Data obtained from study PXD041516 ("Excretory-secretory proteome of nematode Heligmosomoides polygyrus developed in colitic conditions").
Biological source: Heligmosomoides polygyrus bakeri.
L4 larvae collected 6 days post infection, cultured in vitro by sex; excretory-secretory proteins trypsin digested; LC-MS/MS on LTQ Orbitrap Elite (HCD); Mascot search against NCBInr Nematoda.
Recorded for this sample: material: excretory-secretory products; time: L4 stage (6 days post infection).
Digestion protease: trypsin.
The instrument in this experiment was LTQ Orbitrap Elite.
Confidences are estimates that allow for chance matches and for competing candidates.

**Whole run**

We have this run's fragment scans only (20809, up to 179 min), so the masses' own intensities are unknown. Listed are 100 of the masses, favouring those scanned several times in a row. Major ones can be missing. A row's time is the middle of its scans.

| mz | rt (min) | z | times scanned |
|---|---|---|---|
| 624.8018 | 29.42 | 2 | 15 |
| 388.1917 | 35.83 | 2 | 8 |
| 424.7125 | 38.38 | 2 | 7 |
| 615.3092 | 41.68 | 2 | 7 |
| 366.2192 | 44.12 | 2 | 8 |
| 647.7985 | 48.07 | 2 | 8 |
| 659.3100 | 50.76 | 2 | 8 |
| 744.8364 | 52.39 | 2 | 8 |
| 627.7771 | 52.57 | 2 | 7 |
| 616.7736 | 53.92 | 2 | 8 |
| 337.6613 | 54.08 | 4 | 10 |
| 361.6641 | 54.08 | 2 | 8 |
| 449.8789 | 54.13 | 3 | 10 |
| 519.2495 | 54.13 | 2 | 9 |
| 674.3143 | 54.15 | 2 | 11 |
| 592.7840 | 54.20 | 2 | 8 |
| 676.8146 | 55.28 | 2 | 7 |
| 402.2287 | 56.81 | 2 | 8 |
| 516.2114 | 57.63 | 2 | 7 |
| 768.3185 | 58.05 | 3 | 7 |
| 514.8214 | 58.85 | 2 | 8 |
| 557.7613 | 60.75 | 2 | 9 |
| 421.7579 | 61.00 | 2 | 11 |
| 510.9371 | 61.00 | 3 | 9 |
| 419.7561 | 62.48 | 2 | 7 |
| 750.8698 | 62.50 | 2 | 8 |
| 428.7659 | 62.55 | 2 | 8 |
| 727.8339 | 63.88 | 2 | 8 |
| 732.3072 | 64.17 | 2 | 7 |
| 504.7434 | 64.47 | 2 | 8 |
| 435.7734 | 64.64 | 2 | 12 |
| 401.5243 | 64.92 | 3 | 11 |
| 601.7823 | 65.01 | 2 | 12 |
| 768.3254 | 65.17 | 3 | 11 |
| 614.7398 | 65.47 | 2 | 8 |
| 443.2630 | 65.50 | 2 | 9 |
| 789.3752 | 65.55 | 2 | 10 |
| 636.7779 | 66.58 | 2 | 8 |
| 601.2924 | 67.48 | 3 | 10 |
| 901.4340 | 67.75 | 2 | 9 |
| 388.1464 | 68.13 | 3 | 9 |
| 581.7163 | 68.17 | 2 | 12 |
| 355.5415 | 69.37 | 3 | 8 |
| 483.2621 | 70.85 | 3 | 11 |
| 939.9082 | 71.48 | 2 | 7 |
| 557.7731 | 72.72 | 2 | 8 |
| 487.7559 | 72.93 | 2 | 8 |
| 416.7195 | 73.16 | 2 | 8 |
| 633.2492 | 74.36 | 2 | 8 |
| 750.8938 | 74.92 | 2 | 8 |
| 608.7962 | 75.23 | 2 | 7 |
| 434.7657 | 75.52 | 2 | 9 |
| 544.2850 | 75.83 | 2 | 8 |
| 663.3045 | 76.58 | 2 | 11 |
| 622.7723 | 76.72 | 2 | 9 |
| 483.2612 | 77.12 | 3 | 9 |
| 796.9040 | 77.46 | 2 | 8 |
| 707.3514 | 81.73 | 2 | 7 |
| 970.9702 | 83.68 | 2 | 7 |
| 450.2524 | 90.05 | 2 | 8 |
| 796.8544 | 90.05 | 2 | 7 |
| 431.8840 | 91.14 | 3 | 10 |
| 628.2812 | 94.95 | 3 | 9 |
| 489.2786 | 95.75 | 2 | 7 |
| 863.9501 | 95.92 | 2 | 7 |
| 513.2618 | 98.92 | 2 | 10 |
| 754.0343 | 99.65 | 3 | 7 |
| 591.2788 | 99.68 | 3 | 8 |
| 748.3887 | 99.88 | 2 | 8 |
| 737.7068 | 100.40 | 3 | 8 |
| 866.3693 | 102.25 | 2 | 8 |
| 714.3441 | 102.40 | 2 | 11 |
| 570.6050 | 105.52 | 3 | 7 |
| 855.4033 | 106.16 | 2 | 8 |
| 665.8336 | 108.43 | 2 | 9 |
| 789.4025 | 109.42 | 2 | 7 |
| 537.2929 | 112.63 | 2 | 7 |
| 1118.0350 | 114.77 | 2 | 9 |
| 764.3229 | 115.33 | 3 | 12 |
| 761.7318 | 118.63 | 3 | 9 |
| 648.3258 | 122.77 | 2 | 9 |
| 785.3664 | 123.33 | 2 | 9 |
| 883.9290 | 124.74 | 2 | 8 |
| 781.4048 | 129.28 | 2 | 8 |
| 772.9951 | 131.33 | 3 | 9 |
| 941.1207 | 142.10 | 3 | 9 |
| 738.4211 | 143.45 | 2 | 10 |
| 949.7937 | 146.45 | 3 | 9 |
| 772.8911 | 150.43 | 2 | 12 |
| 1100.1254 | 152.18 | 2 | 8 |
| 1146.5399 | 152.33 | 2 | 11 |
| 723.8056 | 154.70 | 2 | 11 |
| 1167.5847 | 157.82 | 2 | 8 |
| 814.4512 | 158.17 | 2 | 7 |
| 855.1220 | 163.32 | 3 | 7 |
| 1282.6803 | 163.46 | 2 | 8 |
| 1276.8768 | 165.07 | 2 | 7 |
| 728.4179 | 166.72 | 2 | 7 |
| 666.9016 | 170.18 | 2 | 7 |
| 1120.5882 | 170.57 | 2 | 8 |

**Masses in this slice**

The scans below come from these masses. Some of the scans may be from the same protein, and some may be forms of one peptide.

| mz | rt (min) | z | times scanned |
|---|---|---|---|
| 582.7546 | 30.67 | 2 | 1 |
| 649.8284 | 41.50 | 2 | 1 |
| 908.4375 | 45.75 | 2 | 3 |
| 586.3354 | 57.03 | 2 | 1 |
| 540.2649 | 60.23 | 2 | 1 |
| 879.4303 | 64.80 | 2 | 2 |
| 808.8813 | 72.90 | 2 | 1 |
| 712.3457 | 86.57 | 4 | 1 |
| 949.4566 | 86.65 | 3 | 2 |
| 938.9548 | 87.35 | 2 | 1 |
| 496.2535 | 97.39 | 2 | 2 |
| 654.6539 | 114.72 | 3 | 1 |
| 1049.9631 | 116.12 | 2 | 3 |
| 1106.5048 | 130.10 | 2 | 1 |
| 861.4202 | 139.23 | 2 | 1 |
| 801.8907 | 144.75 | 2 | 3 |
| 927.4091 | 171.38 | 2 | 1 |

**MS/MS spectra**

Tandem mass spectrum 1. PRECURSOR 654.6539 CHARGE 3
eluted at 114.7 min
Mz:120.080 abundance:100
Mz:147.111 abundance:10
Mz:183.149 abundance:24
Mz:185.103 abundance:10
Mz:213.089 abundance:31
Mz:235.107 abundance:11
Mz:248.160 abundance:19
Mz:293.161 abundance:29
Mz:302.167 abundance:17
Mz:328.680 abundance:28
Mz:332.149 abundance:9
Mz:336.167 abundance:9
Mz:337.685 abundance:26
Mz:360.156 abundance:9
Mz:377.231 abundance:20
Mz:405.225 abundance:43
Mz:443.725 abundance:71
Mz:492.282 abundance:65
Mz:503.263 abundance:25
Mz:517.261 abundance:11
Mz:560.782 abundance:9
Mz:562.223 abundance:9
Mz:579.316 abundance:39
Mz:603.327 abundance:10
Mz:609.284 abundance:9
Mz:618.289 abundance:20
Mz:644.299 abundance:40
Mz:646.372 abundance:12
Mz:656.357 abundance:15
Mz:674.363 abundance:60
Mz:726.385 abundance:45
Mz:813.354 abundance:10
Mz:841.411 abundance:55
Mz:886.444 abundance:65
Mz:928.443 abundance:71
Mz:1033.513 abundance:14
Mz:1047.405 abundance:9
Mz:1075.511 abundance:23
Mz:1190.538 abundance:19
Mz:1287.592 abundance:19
Likeliest peptide: not identified

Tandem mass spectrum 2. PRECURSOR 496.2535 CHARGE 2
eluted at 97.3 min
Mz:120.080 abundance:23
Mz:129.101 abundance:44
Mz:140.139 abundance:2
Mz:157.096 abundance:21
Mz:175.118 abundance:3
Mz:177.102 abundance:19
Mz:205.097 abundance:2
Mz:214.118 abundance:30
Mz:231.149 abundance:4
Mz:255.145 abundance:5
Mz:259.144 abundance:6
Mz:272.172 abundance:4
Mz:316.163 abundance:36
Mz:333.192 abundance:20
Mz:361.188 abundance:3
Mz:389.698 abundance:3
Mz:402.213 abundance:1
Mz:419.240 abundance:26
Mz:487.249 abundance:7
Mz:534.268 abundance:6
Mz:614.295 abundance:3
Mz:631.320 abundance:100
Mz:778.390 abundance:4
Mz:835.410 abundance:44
Likeliest peptide: GVGFPDFPR
Est. probability: 0.99
Assignments:
120.080	imm(F)
129.101	a2
157.096	b2
175.118	y1
177.102	int(GF-CO)
205.097	int(GF)
214.118	b3
255.145	y2-NH3
272.172	y2
316.163	y5++
333.192	a4
361.188	b4
389.698	y6++
402.213	y3-NH3
419.240	y3
487.249	p-H2O++
534.268	y4
614.295	y5-NH3
631.320	y5
778.390	y6
835.410	y7

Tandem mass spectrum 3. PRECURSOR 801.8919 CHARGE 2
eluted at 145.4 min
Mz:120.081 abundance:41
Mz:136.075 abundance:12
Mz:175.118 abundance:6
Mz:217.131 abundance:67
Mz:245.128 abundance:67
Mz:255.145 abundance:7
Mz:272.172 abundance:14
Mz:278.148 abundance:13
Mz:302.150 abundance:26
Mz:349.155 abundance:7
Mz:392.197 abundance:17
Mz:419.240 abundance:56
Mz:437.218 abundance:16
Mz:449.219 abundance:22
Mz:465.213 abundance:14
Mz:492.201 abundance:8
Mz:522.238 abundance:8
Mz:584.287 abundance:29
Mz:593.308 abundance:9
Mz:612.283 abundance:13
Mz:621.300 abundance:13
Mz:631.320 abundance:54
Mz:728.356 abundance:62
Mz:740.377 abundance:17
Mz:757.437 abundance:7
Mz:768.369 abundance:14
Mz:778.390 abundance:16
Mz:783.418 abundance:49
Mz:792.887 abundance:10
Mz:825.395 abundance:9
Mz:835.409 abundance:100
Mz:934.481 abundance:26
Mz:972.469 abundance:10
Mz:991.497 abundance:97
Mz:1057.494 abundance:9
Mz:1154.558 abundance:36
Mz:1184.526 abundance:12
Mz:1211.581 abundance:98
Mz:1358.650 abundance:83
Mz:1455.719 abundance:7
Against scan 2, the neutral mass is about 611.28 Da heavier. The peaks in common include that scan's y1, y2, y3, y5, y6 and y7. Moved by the same mass: that scan's b2 to 768.369 (b7 here), b3 to 825.395 (b8 here), b4 to 972.469 (b9 here).
Likeliest peptide: FPFGYGVGFPDFPR
Est. probability: 0.99
Assignments:
120.081	imm(F)
136.075	imm(Y)
175.118	y1
217.131	a2
245.128	b2
255.145	y2-NH3
272.172	y2
302.150	int(PFG)
392.197	b3
419.240	y3
449.219	b4
465.213	int(PFGY)
522.238	int(PFGYG)
584.287	a5
612.283	b5
621.300	int(PFGYGV)
631.320	y5
728.356	y13++
740.377	a7
768.369	b7
778.390	y6
792.887	p-H2O++
825.395	b8
835.409	y7
934.481	y8
972.469	b9
991.497	y9
1154.558	y10
1184.526	b11
1211.581	y11
1358.650	y12
1455.719	y13

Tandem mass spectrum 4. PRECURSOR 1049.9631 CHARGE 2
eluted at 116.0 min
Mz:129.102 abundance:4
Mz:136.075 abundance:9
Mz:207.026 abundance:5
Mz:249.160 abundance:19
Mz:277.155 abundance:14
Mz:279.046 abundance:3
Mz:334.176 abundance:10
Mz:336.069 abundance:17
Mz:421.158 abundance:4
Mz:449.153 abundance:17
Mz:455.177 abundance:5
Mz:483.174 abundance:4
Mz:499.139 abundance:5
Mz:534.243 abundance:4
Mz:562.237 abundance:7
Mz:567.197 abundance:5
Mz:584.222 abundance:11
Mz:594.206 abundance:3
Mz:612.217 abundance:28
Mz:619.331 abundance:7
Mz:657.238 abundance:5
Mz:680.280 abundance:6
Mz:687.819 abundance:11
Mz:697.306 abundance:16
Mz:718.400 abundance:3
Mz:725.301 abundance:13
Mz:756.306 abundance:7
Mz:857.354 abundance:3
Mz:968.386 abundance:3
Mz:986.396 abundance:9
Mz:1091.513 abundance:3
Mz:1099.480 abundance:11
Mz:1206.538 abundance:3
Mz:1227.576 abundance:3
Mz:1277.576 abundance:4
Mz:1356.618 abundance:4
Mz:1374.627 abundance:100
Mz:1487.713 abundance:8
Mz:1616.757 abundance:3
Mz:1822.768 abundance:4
Likeliest peptide: YLGC(mmts)EIPADDEEVTEIKE
Est. probability: 0.99
Assignments:
136.075	imm(Y)
207.026	int(GC(mmts))
249.160	a2
277.155	b2
279.046	int(C(mmts)E)
334.176	b3
336.069	int(GC(mmts)E)
449.153	int(LGC(mmts)E)
455.177	a4
483.174	b4
584.222	a5
594.206	b5-H2O
612.217	b5
619.331	y5
657.238	int(PADDEE)
687.819	y12++
697.306	a6
718.400	y6
725.301	b6
1091.513	y9
1206.538	y10
1277.576	y11
1356.618	y12-H2O
1374.627	y12
1487.713	y13
1616.757	y14
1822.768	y16

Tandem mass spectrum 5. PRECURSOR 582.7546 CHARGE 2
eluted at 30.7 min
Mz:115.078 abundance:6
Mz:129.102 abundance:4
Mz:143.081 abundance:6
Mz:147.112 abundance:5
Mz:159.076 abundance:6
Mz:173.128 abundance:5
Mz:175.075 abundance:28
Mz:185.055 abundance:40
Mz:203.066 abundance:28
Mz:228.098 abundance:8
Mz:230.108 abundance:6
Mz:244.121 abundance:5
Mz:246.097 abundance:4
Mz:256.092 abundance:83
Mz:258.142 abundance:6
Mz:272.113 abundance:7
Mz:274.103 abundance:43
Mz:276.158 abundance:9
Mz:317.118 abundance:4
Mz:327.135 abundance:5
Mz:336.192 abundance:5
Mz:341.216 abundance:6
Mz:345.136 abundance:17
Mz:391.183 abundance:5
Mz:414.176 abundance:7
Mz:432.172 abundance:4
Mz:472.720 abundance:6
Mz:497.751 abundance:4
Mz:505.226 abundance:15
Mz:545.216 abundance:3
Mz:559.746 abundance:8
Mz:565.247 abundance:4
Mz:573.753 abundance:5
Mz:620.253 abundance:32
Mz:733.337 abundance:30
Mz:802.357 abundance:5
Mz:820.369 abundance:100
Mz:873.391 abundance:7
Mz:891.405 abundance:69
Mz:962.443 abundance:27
Likeliest peptide: DSAASLDNDEK
Est. probability: 0.99
Assignments:
129.102	y1-H2O
143.081	int(AA)
147.112	y1
159.076	int(SA)
185.055	b2-H2O
203.066	b2
256.092	b3-H2O
258.142	y2-H2O
274.103	b3
276.158	y2
391.183	y3
432.172	b5
472.720	y9-H2O++
505.226	y4
573.753	p-H2O++
620.253	y5
733.337	y6
802.357	y7-H2O
820.369	y7
873.391	y8-H2O
891.405	y8
962.443	y9

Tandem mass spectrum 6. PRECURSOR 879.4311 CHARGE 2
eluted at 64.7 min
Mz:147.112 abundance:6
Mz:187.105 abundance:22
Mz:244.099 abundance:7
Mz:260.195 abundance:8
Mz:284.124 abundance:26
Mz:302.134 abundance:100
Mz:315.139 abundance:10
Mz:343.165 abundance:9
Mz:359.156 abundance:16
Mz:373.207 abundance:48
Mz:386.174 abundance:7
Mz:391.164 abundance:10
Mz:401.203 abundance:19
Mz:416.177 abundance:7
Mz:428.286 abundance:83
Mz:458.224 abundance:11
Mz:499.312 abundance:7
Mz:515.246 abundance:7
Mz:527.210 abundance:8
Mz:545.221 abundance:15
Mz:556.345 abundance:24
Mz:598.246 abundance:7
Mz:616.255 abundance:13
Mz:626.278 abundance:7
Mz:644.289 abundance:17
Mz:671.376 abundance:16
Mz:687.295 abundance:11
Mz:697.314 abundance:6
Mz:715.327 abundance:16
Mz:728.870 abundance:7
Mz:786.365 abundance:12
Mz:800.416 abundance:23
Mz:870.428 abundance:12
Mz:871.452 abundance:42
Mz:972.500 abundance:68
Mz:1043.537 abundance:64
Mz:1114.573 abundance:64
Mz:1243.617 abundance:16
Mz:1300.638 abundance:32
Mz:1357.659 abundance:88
Likeliest peptide: VSDVGGEAATAEDGAPALK
Est. probability: 0.99
Assignments:
147.112	y1
187.105	b2
260.195	y2
284.124	b3-H2O
302.134	b3
359.156	int(SDVG)
373.207	a4
401.203	b4
428.286	y4
458.224	b5
515.246	b6
556.345	y6
626.278	b7-H2O
644.289	b7
671.376	y7
697.314	b8-H2O
715.327	b8
728.870	y16++
786.365	b9
800.416	y8
870.428	p-H2O++
871.452	y9
972.500	y10
1043.537	y11
1114.573	y12
1243.617	y13
1300.638	y14
1357.659	y15

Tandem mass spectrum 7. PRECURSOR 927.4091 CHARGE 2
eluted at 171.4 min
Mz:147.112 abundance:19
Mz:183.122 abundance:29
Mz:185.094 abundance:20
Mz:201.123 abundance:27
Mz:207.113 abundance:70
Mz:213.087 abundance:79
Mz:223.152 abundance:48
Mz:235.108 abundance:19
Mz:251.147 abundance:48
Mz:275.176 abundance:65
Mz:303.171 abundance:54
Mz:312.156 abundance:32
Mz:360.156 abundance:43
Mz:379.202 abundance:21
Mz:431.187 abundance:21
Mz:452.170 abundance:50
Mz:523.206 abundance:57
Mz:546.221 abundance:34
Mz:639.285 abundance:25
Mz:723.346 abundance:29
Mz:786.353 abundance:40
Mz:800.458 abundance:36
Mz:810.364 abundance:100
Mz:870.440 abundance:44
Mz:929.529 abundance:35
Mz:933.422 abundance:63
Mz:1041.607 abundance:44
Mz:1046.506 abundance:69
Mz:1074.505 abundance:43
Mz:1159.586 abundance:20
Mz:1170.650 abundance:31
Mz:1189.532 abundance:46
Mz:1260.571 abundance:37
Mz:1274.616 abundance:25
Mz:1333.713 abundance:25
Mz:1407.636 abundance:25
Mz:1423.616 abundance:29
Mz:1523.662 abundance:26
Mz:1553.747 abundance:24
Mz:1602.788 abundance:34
Likeliest peptide: SFPDFADGFFGFDWAK
Est. probability: 0.90
Assignments:
147.112	y1
201.123	y2-NH3
207.113	a2
235.108	b2
360.156	int(FPD)
546.221	int(PDFAD)
723.346	y6
810.364	y14++
1074.505	y9
1189.532	y10
1260.571	y11
1407.636	y12

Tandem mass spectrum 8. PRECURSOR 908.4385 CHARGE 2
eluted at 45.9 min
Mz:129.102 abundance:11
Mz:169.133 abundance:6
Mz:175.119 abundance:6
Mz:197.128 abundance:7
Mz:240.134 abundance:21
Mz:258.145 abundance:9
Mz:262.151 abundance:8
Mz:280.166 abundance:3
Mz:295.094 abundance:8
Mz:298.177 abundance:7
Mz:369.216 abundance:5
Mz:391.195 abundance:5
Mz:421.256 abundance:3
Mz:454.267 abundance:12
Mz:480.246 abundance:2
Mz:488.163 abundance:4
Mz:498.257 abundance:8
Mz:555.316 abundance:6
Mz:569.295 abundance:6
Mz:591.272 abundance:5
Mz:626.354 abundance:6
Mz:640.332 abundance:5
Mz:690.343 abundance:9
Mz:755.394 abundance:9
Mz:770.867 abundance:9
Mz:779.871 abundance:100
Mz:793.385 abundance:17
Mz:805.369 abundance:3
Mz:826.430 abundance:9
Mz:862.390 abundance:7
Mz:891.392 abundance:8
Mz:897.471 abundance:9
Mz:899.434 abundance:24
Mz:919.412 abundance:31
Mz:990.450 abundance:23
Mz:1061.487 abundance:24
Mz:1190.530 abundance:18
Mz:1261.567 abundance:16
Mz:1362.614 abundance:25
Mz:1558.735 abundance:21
Likeliest peptide: KEPVTAEAAGGDVAEESR
Est. probability: 0.99
Assignments:
169.133	int(PV-CO)
175.119	y1
197.128	int(PV)
240.134	b2-H2O
258.145	b2
262.151	y2
280.166	int(PVT-H2O)
298.177	int(PVT)
369.216	int(PVTA)
391.195	y3
454.267	b4
498.257	int(PVTAE)
555.316	b5
569.295	int(PVTAEA)
591.272	y5
626.354	b6
690.343	y6
755.394	b7
770.867	y16-H2O++
779.871	y16++
805.369	y7
826.430	b8
862.390	y8
897.471	b9
899.434	p-H2O++
919.412	y9
990.450	y10
1061.487	y11
1190.530	y12
1261.567	y13
1362.614	y14
1558.735	y16

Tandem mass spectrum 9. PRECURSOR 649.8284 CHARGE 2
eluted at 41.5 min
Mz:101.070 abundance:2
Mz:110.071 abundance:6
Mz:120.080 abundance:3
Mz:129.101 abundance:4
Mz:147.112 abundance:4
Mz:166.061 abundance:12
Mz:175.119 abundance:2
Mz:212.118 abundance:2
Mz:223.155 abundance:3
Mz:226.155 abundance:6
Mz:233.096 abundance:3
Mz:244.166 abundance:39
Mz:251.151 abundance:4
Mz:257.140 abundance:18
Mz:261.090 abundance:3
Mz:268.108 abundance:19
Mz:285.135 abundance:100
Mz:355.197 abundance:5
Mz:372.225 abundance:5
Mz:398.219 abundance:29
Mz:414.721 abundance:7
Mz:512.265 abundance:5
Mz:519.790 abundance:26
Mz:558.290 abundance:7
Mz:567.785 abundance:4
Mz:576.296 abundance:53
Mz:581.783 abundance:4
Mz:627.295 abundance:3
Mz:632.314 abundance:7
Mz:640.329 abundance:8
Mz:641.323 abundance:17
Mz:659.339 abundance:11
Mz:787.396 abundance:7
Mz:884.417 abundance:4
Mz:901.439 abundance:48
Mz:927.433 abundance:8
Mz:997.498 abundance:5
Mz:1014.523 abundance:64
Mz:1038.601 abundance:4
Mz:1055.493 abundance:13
Likeliest peptide: FHINQTGEQPK
Est. probability: 0.99
Assignments:
101.070	imm(Q)
110.071	imm(H)
120.080	imm(F)
129.101	y1-H2O
147.112	y1
223.155	int(HI-CO)
226.155	y2-H2O
244.166	y2
251.151	int(HI)
257.140	a2
285.135	b2
355.197	y3-NH3
372.225	y3
398.219	b3
512.265	b4
558.290	y5
567.785	y10-NH3++
576.296	y10++
641.323	p-NH3++
659.339	y6
787.396	y7
884.417	y8-NH3
901.439	y8
927.433	b8
997.498	y9-NH3
1014.523	y9
1055.493	b9

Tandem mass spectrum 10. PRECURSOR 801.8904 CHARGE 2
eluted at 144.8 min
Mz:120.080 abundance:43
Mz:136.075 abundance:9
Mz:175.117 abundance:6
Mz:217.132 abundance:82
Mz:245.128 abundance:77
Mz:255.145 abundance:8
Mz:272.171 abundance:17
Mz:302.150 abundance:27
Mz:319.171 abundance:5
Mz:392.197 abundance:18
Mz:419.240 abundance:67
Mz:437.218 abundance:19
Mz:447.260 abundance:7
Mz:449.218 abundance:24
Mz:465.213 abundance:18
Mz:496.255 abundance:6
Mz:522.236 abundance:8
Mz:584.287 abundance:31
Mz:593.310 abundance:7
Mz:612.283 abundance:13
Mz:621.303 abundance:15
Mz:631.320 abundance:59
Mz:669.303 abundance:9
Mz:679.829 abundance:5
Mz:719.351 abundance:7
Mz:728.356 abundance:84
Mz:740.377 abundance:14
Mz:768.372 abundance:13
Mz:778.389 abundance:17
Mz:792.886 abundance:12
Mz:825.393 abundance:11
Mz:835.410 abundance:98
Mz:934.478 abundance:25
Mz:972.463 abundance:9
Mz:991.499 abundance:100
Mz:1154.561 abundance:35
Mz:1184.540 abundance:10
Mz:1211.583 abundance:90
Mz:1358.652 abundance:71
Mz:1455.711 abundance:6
The same precursor as scan 3. Shared peaks include scan 3's y7, y8, y9, y10, y11, y12, y13 and y13++.
Likeliest peptide: FPFGYGVGFPDFPR
Est. probability: 0.99
Assignments:
120.080	imm(F)
136.075	imm(Y)
175.117	y1
217.132	a2
245.128	b2
255.145	y2-NH3
272.171	y2
302.150	int(PFG)
392.197	b3
419.240	y3
449.218	b4
465.213	int(PFGY)
496.255	y9++
522.236	int(PFGYG)
584.287	a5
612.283	b5
621.303	int(PFGYGV)
631.320	y5
669.303	b6
679.829	y12++
719.351	y13-H2O++
728.356	y13++
740.377	a7
768.372	b7
778.389	y6
792.886	p-H2O++
825.393	b8
835.410	y7
934.478	y8
972.463	b9
991.499	y9
1154.561	y10
1184.540	b11
1211.583	y11
1358.652	y12
1455.711	y13

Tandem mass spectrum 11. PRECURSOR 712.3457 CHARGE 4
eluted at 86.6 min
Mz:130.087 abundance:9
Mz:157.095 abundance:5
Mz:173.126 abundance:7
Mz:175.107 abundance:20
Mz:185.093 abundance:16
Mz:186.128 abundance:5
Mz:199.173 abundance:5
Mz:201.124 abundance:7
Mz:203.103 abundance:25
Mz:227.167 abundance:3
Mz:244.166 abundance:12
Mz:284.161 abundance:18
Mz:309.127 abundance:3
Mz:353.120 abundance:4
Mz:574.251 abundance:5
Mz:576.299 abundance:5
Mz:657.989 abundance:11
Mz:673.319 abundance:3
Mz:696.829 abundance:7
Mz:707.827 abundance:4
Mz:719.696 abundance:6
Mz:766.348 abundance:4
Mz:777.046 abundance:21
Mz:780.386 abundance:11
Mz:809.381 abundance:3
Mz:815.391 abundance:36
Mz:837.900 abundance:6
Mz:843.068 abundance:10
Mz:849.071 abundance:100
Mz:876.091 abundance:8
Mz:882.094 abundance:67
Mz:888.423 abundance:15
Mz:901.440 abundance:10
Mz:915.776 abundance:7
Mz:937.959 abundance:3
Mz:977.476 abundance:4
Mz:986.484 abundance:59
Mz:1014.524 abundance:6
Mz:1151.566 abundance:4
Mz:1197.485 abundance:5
Against scan 9, the neutral mass is about 1547.71 Da heavier. Shared peaks include that scan's y2, y8, y9 and y10++.
Likeliest peptide: TTVTDGDGKPVTDGGFFHINQTGEQPK
Est. probability: 0.99
Assignments:
130.087	y1-NH3
175.107	a2
185.093	b2-H2O
201.124	int(TV)
203.103	b2
244.166	y2
284.161	b3-H2O
576.299	y10++
657.989	y18+++
719.696	y20+++
766.348	b16-NH3++
777.046	y22+++
780.386	y14++
815.391	y23+++
837.900	y15++
849.071	y24+++
882.094	y25+++
888.423	y16++
901.440	y8
915.776	y26+++
937.959	y17++
977.476	y18-H2O++
986.484	y18++
1014.524	y9

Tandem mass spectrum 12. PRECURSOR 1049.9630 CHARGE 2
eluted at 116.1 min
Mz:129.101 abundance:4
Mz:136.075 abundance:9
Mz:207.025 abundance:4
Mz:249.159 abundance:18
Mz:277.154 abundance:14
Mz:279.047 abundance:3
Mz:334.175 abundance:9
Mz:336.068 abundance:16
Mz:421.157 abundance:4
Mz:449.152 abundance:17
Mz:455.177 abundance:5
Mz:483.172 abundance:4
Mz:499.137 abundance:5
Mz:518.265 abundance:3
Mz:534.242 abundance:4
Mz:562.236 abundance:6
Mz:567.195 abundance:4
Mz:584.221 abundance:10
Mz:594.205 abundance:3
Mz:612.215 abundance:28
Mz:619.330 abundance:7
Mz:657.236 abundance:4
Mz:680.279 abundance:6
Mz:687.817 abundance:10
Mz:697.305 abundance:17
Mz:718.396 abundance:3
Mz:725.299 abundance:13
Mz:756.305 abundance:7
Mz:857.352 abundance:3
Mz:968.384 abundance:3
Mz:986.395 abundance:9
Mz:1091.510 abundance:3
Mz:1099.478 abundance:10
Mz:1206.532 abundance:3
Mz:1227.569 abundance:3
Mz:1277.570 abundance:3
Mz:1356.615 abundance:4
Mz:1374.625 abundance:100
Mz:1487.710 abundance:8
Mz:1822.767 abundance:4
The same precursor as scan 4 and at about the same time. The peaks in common include that scan's y6, y9, y10, y11, y12, y12++, y13 and y16.
Likeliest peptide: YLGC(mmts)EIPADDEEVTEIKE
Est. probability: 0.99
Assignments:
136.075	imm(Y)
207.025	int(GC(mmts))
249.159	a2
277.154	b2
279.047	int(C(mmts)E)
334.175	b3
336.068	int(GC(mmts)E)
449.152	int(LGC(mmts)E)
455.177	a4
483.172	b4
584.221	a5
594.205	b5-H2O
612.215	b5
619.330	y5
657.236	int(PADDEE)
687.817	y12++
697.305	a6
718.396	y6
725.299	b6
1091.510	y9
1206.532	y10
1277.570	y11
1356.615	y12-H2O
1374.625	y12
1487.710	y13
1822.767	y16

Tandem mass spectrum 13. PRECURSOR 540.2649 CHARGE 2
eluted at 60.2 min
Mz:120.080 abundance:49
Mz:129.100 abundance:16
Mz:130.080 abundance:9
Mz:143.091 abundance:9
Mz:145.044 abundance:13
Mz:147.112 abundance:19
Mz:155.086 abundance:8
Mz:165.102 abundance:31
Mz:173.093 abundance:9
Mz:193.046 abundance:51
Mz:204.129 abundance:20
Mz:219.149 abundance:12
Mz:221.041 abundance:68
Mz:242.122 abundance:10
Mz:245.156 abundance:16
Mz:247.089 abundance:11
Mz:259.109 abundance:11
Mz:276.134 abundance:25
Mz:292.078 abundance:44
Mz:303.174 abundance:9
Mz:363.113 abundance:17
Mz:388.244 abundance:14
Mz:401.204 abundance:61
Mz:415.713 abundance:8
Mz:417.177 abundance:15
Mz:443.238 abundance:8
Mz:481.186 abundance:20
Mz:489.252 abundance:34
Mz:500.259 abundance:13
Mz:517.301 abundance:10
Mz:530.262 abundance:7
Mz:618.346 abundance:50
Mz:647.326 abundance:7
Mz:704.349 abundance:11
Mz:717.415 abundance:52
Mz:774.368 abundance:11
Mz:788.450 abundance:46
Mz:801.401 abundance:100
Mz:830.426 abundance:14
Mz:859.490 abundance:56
Likeliest peptide: C(mmts)AAAVTELQK
Est. probability: 0.99
Assignments:
147.112	y1
193.046	a2
221.041	b2
292.078	b3
363.113	b4
401.204	int(AVTE)
517.301	y4
618.346	y5
717.415	y6
788.450	y7
859.490	y8

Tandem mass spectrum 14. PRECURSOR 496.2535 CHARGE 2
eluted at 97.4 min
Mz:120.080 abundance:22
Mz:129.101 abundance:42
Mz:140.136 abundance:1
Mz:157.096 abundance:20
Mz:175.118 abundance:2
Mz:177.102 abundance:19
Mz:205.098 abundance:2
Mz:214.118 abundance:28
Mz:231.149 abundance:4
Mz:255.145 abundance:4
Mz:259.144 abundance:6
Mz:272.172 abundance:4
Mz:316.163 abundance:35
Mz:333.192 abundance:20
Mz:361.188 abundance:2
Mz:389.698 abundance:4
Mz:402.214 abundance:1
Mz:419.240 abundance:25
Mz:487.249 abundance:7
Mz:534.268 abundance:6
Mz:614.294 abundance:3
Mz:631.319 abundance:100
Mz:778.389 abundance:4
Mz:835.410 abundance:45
The same precursor as scan 2 and at about the same time. Shared peaks include scan 2's y2, y3, y4, y5, y5++, y6, y6++ and y7.
Likeliest peptide: GVGFPDFPR
Est. probability: 0.99
Assignments:
120.080	imm(F)
129.101	a2
157.096	b2
175.118	y1
177.102	int(GF-CO)
205.098	int(GF)
214.118	b3
255.145	y2-NH3
272.172	y2
316.163	y5++
333.192	a4
361.188	b4
389.698	y6++
402.214	y3-NH3
419.240	y3
487.249	p-H2O++
534.268	y4
614.294	y5-NH3
631.319	y5
778.389	y6
835.410	y7

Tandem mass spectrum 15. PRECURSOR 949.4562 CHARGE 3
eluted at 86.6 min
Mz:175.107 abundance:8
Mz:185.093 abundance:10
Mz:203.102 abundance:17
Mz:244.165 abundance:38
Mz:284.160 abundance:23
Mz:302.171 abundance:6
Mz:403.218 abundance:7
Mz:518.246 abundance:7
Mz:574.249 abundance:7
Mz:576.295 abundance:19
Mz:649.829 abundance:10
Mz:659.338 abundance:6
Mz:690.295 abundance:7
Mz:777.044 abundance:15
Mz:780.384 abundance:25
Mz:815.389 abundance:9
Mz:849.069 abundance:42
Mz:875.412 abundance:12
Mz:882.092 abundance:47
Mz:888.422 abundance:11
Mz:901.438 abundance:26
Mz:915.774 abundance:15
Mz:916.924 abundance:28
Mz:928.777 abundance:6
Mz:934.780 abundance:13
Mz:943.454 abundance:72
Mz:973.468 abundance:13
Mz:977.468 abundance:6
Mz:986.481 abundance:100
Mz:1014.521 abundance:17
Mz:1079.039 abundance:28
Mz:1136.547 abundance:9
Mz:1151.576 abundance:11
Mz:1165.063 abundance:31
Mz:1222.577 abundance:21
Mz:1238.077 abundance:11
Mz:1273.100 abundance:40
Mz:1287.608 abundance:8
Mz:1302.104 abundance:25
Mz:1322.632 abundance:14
The same neutral mass as scan 11, in a different charge state and at about the same time. Recurring here: scan 11's y9, y10++, y14++, y16++, y18++, y24+++, y25+++ and y26+++.
Likeliest peptide: TTVTDGDGKPVTDGGFFHINQTGEQPK
Est. probability: 0.99
Assignments:
175.107	a2
185.093	b2-H2O
203.102	b2
244.165	y2
284.160	b3-H2O
302.171	b3
403.218	b4
518.246	b5
576.295	y10++
649.829	y11++
659.338	y6
690.295	b7
780.384	y14++
849.069	y24+++
875.412	b9
882.092	y25+++
888.422	y16++
901.438	y8
915.774	y26+++
916.924	b18++
943.454	p-H2O+++
973.468	b19++
977.468	y18-H2O++
986.481	y18++
1014.521	y9
1079.039	y20++
1136.547	y21++
1151.576	y10
1165.063	y22++
1222.577	y23++
1238.077	b24++
1273.100	y24++
1287.608	b13
1302.104	b25++
1322.632	y25++

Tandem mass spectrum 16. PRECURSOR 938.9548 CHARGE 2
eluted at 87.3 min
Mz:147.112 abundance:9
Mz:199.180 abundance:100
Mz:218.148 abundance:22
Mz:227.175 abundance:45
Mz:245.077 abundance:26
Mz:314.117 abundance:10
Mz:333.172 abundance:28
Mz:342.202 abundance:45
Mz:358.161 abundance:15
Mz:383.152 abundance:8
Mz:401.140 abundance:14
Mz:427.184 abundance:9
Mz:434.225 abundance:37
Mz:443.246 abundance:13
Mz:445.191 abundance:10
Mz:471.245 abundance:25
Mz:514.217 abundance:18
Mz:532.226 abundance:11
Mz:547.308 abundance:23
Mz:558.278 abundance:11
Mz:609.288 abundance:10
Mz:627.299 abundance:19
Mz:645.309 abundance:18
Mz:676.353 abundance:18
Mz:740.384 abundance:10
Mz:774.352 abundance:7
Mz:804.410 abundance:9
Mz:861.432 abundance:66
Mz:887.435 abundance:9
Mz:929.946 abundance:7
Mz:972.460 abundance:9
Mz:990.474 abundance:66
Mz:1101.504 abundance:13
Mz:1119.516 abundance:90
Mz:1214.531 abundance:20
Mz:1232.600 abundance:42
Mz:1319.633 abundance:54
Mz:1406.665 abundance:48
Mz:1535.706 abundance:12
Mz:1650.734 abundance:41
Likeliest peptide: LIDESSLEEGQELTDAK
Est. probability: 0.99
Assignments:
147.112	y1
199.180	a2
218.148	y2
227.175	b2
245.077	int(DE)
342.202	b3
358.161	int(IDE)
434.225	y4
445.191	int(IDES)
471.245	b4
547.308	y5
558.278	b5
627.299	b6-H2O
645.309	b6
676.353	y6
740.384	b7-H2O
804.410	y7
861.432	y8
887.435	b8
929.946	p-H2O++
972.460	y9-H2O
990.474	y9
1101.504	y10-H2O
1119.516	y10
1232.600	y11
1319.633	y12
1406.665	y13
1535.706	y14
1650.734	y15

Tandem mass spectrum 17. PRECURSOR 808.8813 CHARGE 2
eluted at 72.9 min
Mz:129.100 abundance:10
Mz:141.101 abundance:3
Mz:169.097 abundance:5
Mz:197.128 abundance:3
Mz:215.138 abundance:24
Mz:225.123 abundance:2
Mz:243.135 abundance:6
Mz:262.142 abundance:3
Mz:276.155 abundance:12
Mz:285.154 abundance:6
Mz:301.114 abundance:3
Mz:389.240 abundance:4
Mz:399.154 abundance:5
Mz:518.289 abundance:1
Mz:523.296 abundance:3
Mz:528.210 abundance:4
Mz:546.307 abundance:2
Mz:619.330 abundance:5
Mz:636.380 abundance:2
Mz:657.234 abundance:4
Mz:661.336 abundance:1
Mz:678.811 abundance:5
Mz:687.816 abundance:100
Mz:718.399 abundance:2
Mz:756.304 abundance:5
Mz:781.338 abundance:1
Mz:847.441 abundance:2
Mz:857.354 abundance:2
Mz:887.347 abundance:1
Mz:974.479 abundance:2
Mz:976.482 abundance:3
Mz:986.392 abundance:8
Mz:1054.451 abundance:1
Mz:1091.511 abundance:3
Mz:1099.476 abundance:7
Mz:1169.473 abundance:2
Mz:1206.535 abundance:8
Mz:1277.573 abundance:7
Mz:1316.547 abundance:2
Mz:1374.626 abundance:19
Compared with scan 12, this peptide measures about 482.16 Da lighter. Recurring here: scan 12's y5, y6, y9, y10, y11, y12 and y12++. Moved by the same mass: scan 12's b6 to 243.135 (b2 here).
Likeliest peptide: EIPADDEEVTEIKE
Est. probability: 0.99
Assignments:
141.101	int(PA-CO)
169.097	int(PA)
215.138	a2
225.123	b2-H2O
243.135	b2
276.155	y2
389.240	y3
399.154	int(PADD)
619.330	y5
657.234	int(PADDEE)
678.811	y12-H2O++
687.816	y12++
718.399	y6
847.441	y7
976.482	y8
1091.511	y9
1099.476	b10
1206.535	y10
1277.573	y11
1374.626	y12

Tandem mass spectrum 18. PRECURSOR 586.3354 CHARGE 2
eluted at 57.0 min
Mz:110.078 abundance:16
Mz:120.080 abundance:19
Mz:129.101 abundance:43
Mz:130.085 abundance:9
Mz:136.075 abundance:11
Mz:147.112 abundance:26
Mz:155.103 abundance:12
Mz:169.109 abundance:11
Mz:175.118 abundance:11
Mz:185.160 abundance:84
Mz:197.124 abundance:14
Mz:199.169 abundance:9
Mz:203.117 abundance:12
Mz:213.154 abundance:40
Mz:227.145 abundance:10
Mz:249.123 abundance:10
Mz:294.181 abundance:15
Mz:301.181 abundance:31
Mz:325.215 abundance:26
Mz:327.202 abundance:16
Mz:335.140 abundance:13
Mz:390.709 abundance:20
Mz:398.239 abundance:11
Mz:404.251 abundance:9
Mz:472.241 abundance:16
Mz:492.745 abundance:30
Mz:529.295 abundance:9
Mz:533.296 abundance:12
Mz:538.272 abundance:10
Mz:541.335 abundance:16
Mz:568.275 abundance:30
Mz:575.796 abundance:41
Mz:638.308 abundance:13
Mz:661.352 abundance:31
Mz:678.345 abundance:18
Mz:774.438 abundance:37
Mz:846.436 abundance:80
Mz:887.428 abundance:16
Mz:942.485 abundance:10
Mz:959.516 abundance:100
Likeliest peptide: LVNAIQEGTVK
Est. probability: 0.99
Assignments:
129.101	y1-H2O
130.085	y1-NH3
147.112	y1
327.202	b3
398.239	b4
404.251	y4
533.296	y5
661.352	y6
774.438	y7
942.485	y9-NH3
959.516	y9

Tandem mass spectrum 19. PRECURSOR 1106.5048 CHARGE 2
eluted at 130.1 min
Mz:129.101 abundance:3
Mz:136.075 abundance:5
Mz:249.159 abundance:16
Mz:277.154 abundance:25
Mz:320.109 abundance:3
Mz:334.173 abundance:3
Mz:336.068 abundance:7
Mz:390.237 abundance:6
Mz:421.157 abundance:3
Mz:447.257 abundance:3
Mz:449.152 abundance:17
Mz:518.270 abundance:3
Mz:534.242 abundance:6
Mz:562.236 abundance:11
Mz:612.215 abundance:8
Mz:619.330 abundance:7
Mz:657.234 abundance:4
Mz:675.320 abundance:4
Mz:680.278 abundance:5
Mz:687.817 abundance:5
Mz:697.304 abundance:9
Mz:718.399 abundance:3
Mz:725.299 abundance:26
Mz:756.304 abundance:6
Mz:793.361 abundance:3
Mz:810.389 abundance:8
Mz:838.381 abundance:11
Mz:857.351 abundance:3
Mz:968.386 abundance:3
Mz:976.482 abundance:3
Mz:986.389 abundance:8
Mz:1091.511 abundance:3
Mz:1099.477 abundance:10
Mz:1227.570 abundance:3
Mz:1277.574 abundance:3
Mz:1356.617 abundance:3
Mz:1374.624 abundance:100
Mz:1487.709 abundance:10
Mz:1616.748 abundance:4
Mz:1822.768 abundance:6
Compared with scan 4, the neutral mass is about 113.08 Da heavier. Shared peaks include that scan's y6, y9, y11, y12, y12++, y13, y14 and y16. Shifted by that mass: that scan's b2 to 390.237 (b3 here), b3 to 447.257 (b4 here), b5 to 725.299 (b6 here), b6 to 838.381 (b7 here).
Likeliest peptide: LYLGC(mmts)EIPADDEEVTEIKE
Est. probability: 0.99
Assignments:
136.075	imm(Y)
249.159	a2
277.154	b2
320.109	int(LGC(mmts))
334.173	int(YLG)
336.068	int(GC(mmts)E)
390.237	b3
447.257	b4
449.152	int(LGC(mmts)E)
619.330	y5
657.234	int(PADDEE)
687.817	y12++
697.304	a6
718.399	y6
725.299	b6
810.389	a7
838.381	b7
976.482	y8
1091.511	y9
1277.574	y11
1356.617	y12-H2O
1374.624	y12
1487.709	y13
1616.748	y14
1822.768	y16

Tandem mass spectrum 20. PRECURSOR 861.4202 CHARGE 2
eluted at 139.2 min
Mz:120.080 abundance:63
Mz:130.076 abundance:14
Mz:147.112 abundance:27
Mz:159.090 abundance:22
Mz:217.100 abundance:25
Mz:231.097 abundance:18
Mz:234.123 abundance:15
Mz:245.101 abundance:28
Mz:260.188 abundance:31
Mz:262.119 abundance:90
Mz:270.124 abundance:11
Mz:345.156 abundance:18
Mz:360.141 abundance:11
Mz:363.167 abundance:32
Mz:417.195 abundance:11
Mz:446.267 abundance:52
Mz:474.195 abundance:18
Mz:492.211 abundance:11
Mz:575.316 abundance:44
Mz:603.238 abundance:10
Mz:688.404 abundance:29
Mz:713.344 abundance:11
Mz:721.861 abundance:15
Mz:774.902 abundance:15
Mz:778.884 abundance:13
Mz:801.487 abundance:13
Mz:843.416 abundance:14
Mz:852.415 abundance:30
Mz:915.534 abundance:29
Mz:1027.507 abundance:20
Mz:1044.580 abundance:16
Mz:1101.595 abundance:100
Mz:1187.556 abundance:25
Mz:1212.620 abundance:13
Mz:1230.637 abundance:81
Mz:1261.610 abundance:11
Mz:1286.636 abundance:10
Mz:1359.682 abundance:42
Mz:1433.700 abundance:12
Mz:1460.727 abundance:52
Likeliest peptide: FNTEEGENLLEWIK
Est. probability: 0.99
Assignments:
120.080	imm(F)
147.112	y1
159.090	imm(W)
231.097	int(TE)
234.123	a2
262.119	b2
345.156	b3-H2O
360.141	int(TEE)
363.167	b3
474.195	b4-H2O
492.211	b4
575.316	y4
603.238	b5-H2O
688.404	y5
721.861	y12-H2O++
778.884	y13-H2O++
801.487	y6
852.415	p-H2O++
915.534	y7
1044.580	y8
1101.595	y9
1212.620	y10-H2O
1230.637	y10
1359.682	y11
1460.727	y12

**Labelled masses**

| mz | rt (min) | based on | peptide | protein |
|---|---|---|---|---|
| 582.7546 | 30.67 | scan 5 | DSAASLDNDEK | Prothymosin alpha-like (A0A183GEM2) |
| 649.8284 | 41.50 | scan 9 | FHINQTGEQPK | C1q domain-containing protein (A0A183FY25) |
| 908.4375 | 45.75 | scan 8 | KEPVTAEAAGGDVAEESR | Prothymosin alpha-like (A0A183GEM2) |
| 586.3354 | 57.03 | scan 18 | LVNAIQEGTVK | Calponin-homology (CH) domain-containing protein (A0A183F2J2) |
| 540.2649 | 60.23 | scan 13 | C(mmts)AAAVTELQK | Tubulin-specific chaperone A (A0A183FYV8) |
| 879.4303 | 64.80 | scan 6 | VSDVGGEAATAEDGAPALK | Prothymosin alpha-like (A0A183GEM2) |
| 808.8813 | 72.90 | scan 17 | EIPADDEEVTEIKE | GOLD domain-containing protein (A0A183FD81) |
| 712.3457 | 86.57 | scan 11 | TTVTDGDGKPVTDGGFFHINQTGEQPK | C1q domain-containing protein (A0A183FY25) |
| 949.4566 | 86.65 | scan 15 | TTVTDGDGKPVTDGGFFHINQTGEQPK | C1q domain-containing protein (A0A183FY25) |
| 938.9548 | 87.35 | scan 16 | LIDESSLEEGQELTDAK | Tubulin-specific chaperone A (A0A183FYV8) |
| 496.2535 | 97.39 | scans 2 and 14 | GVGFPDFPR | C1q domain-containing protein (A0A183FY25) |
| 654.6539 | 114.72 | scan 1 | no label | - |
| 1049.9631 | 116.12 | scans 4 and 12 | YLGC(mmts)EIPADDEEVTEIKE | GOLD domain-containing protein (A0A183FD81) |
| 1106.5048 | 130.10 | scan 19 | LYLGC(mmts)EIPADDEEVTEIKE | GOLD domain-containing protein (A0A183FD81) |
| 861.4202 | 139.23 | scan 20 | FNTEEGENLLEWIK | Calponin-homology (CH) domain-containing protein (A0A183F2J2) |
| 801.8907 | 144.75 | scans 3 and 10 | FPFGYGVGFPDFPR | C1q domain-containing protein (A0A183FY25) |
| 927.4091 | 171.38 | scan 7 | SFPDFADGFFGFDWAK | C1q domain-containing protein (A0A183FY25) |

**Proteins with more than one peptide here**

- Scans 2, 3, 7, 9, 10, 11, 14 and 15: 5 peptides of C1q domain-containing protein (HPBE_LOCUS13512, A0A183FY25). These scans cover residues 24-37, 40-55 and 137-163 of its 195 residues.
- Scans 4, 12, 17 and 19: 3 peptides of GOLD domain-containing protein (HPBE_LOCUS4166, A0A183FD81). These scans cover residues 76-94 of its 94 residues.
- Scans 5, 6 and 8: 3 peptides of Prothymosin alpha-like (HPBE_LOCUS20788, A0A183GEM2). These scans cover residues 16-44 and 101-119 of its 160 residues.
- Scans 13 and 16: 2 peptides of Tubulin-specific chaperone A (HPBE_LOCUS13874, A0A183FYV8). These scans cover residues 80-106 of its 118 residues.
- Scans 18 and 20: 2 peptides of Calponin-homology (CH) domain-containing protein (HPBE_LOCUS354, A0A183F2J2). These scans cover residues 25-38 and 67-77 of its 180 residues.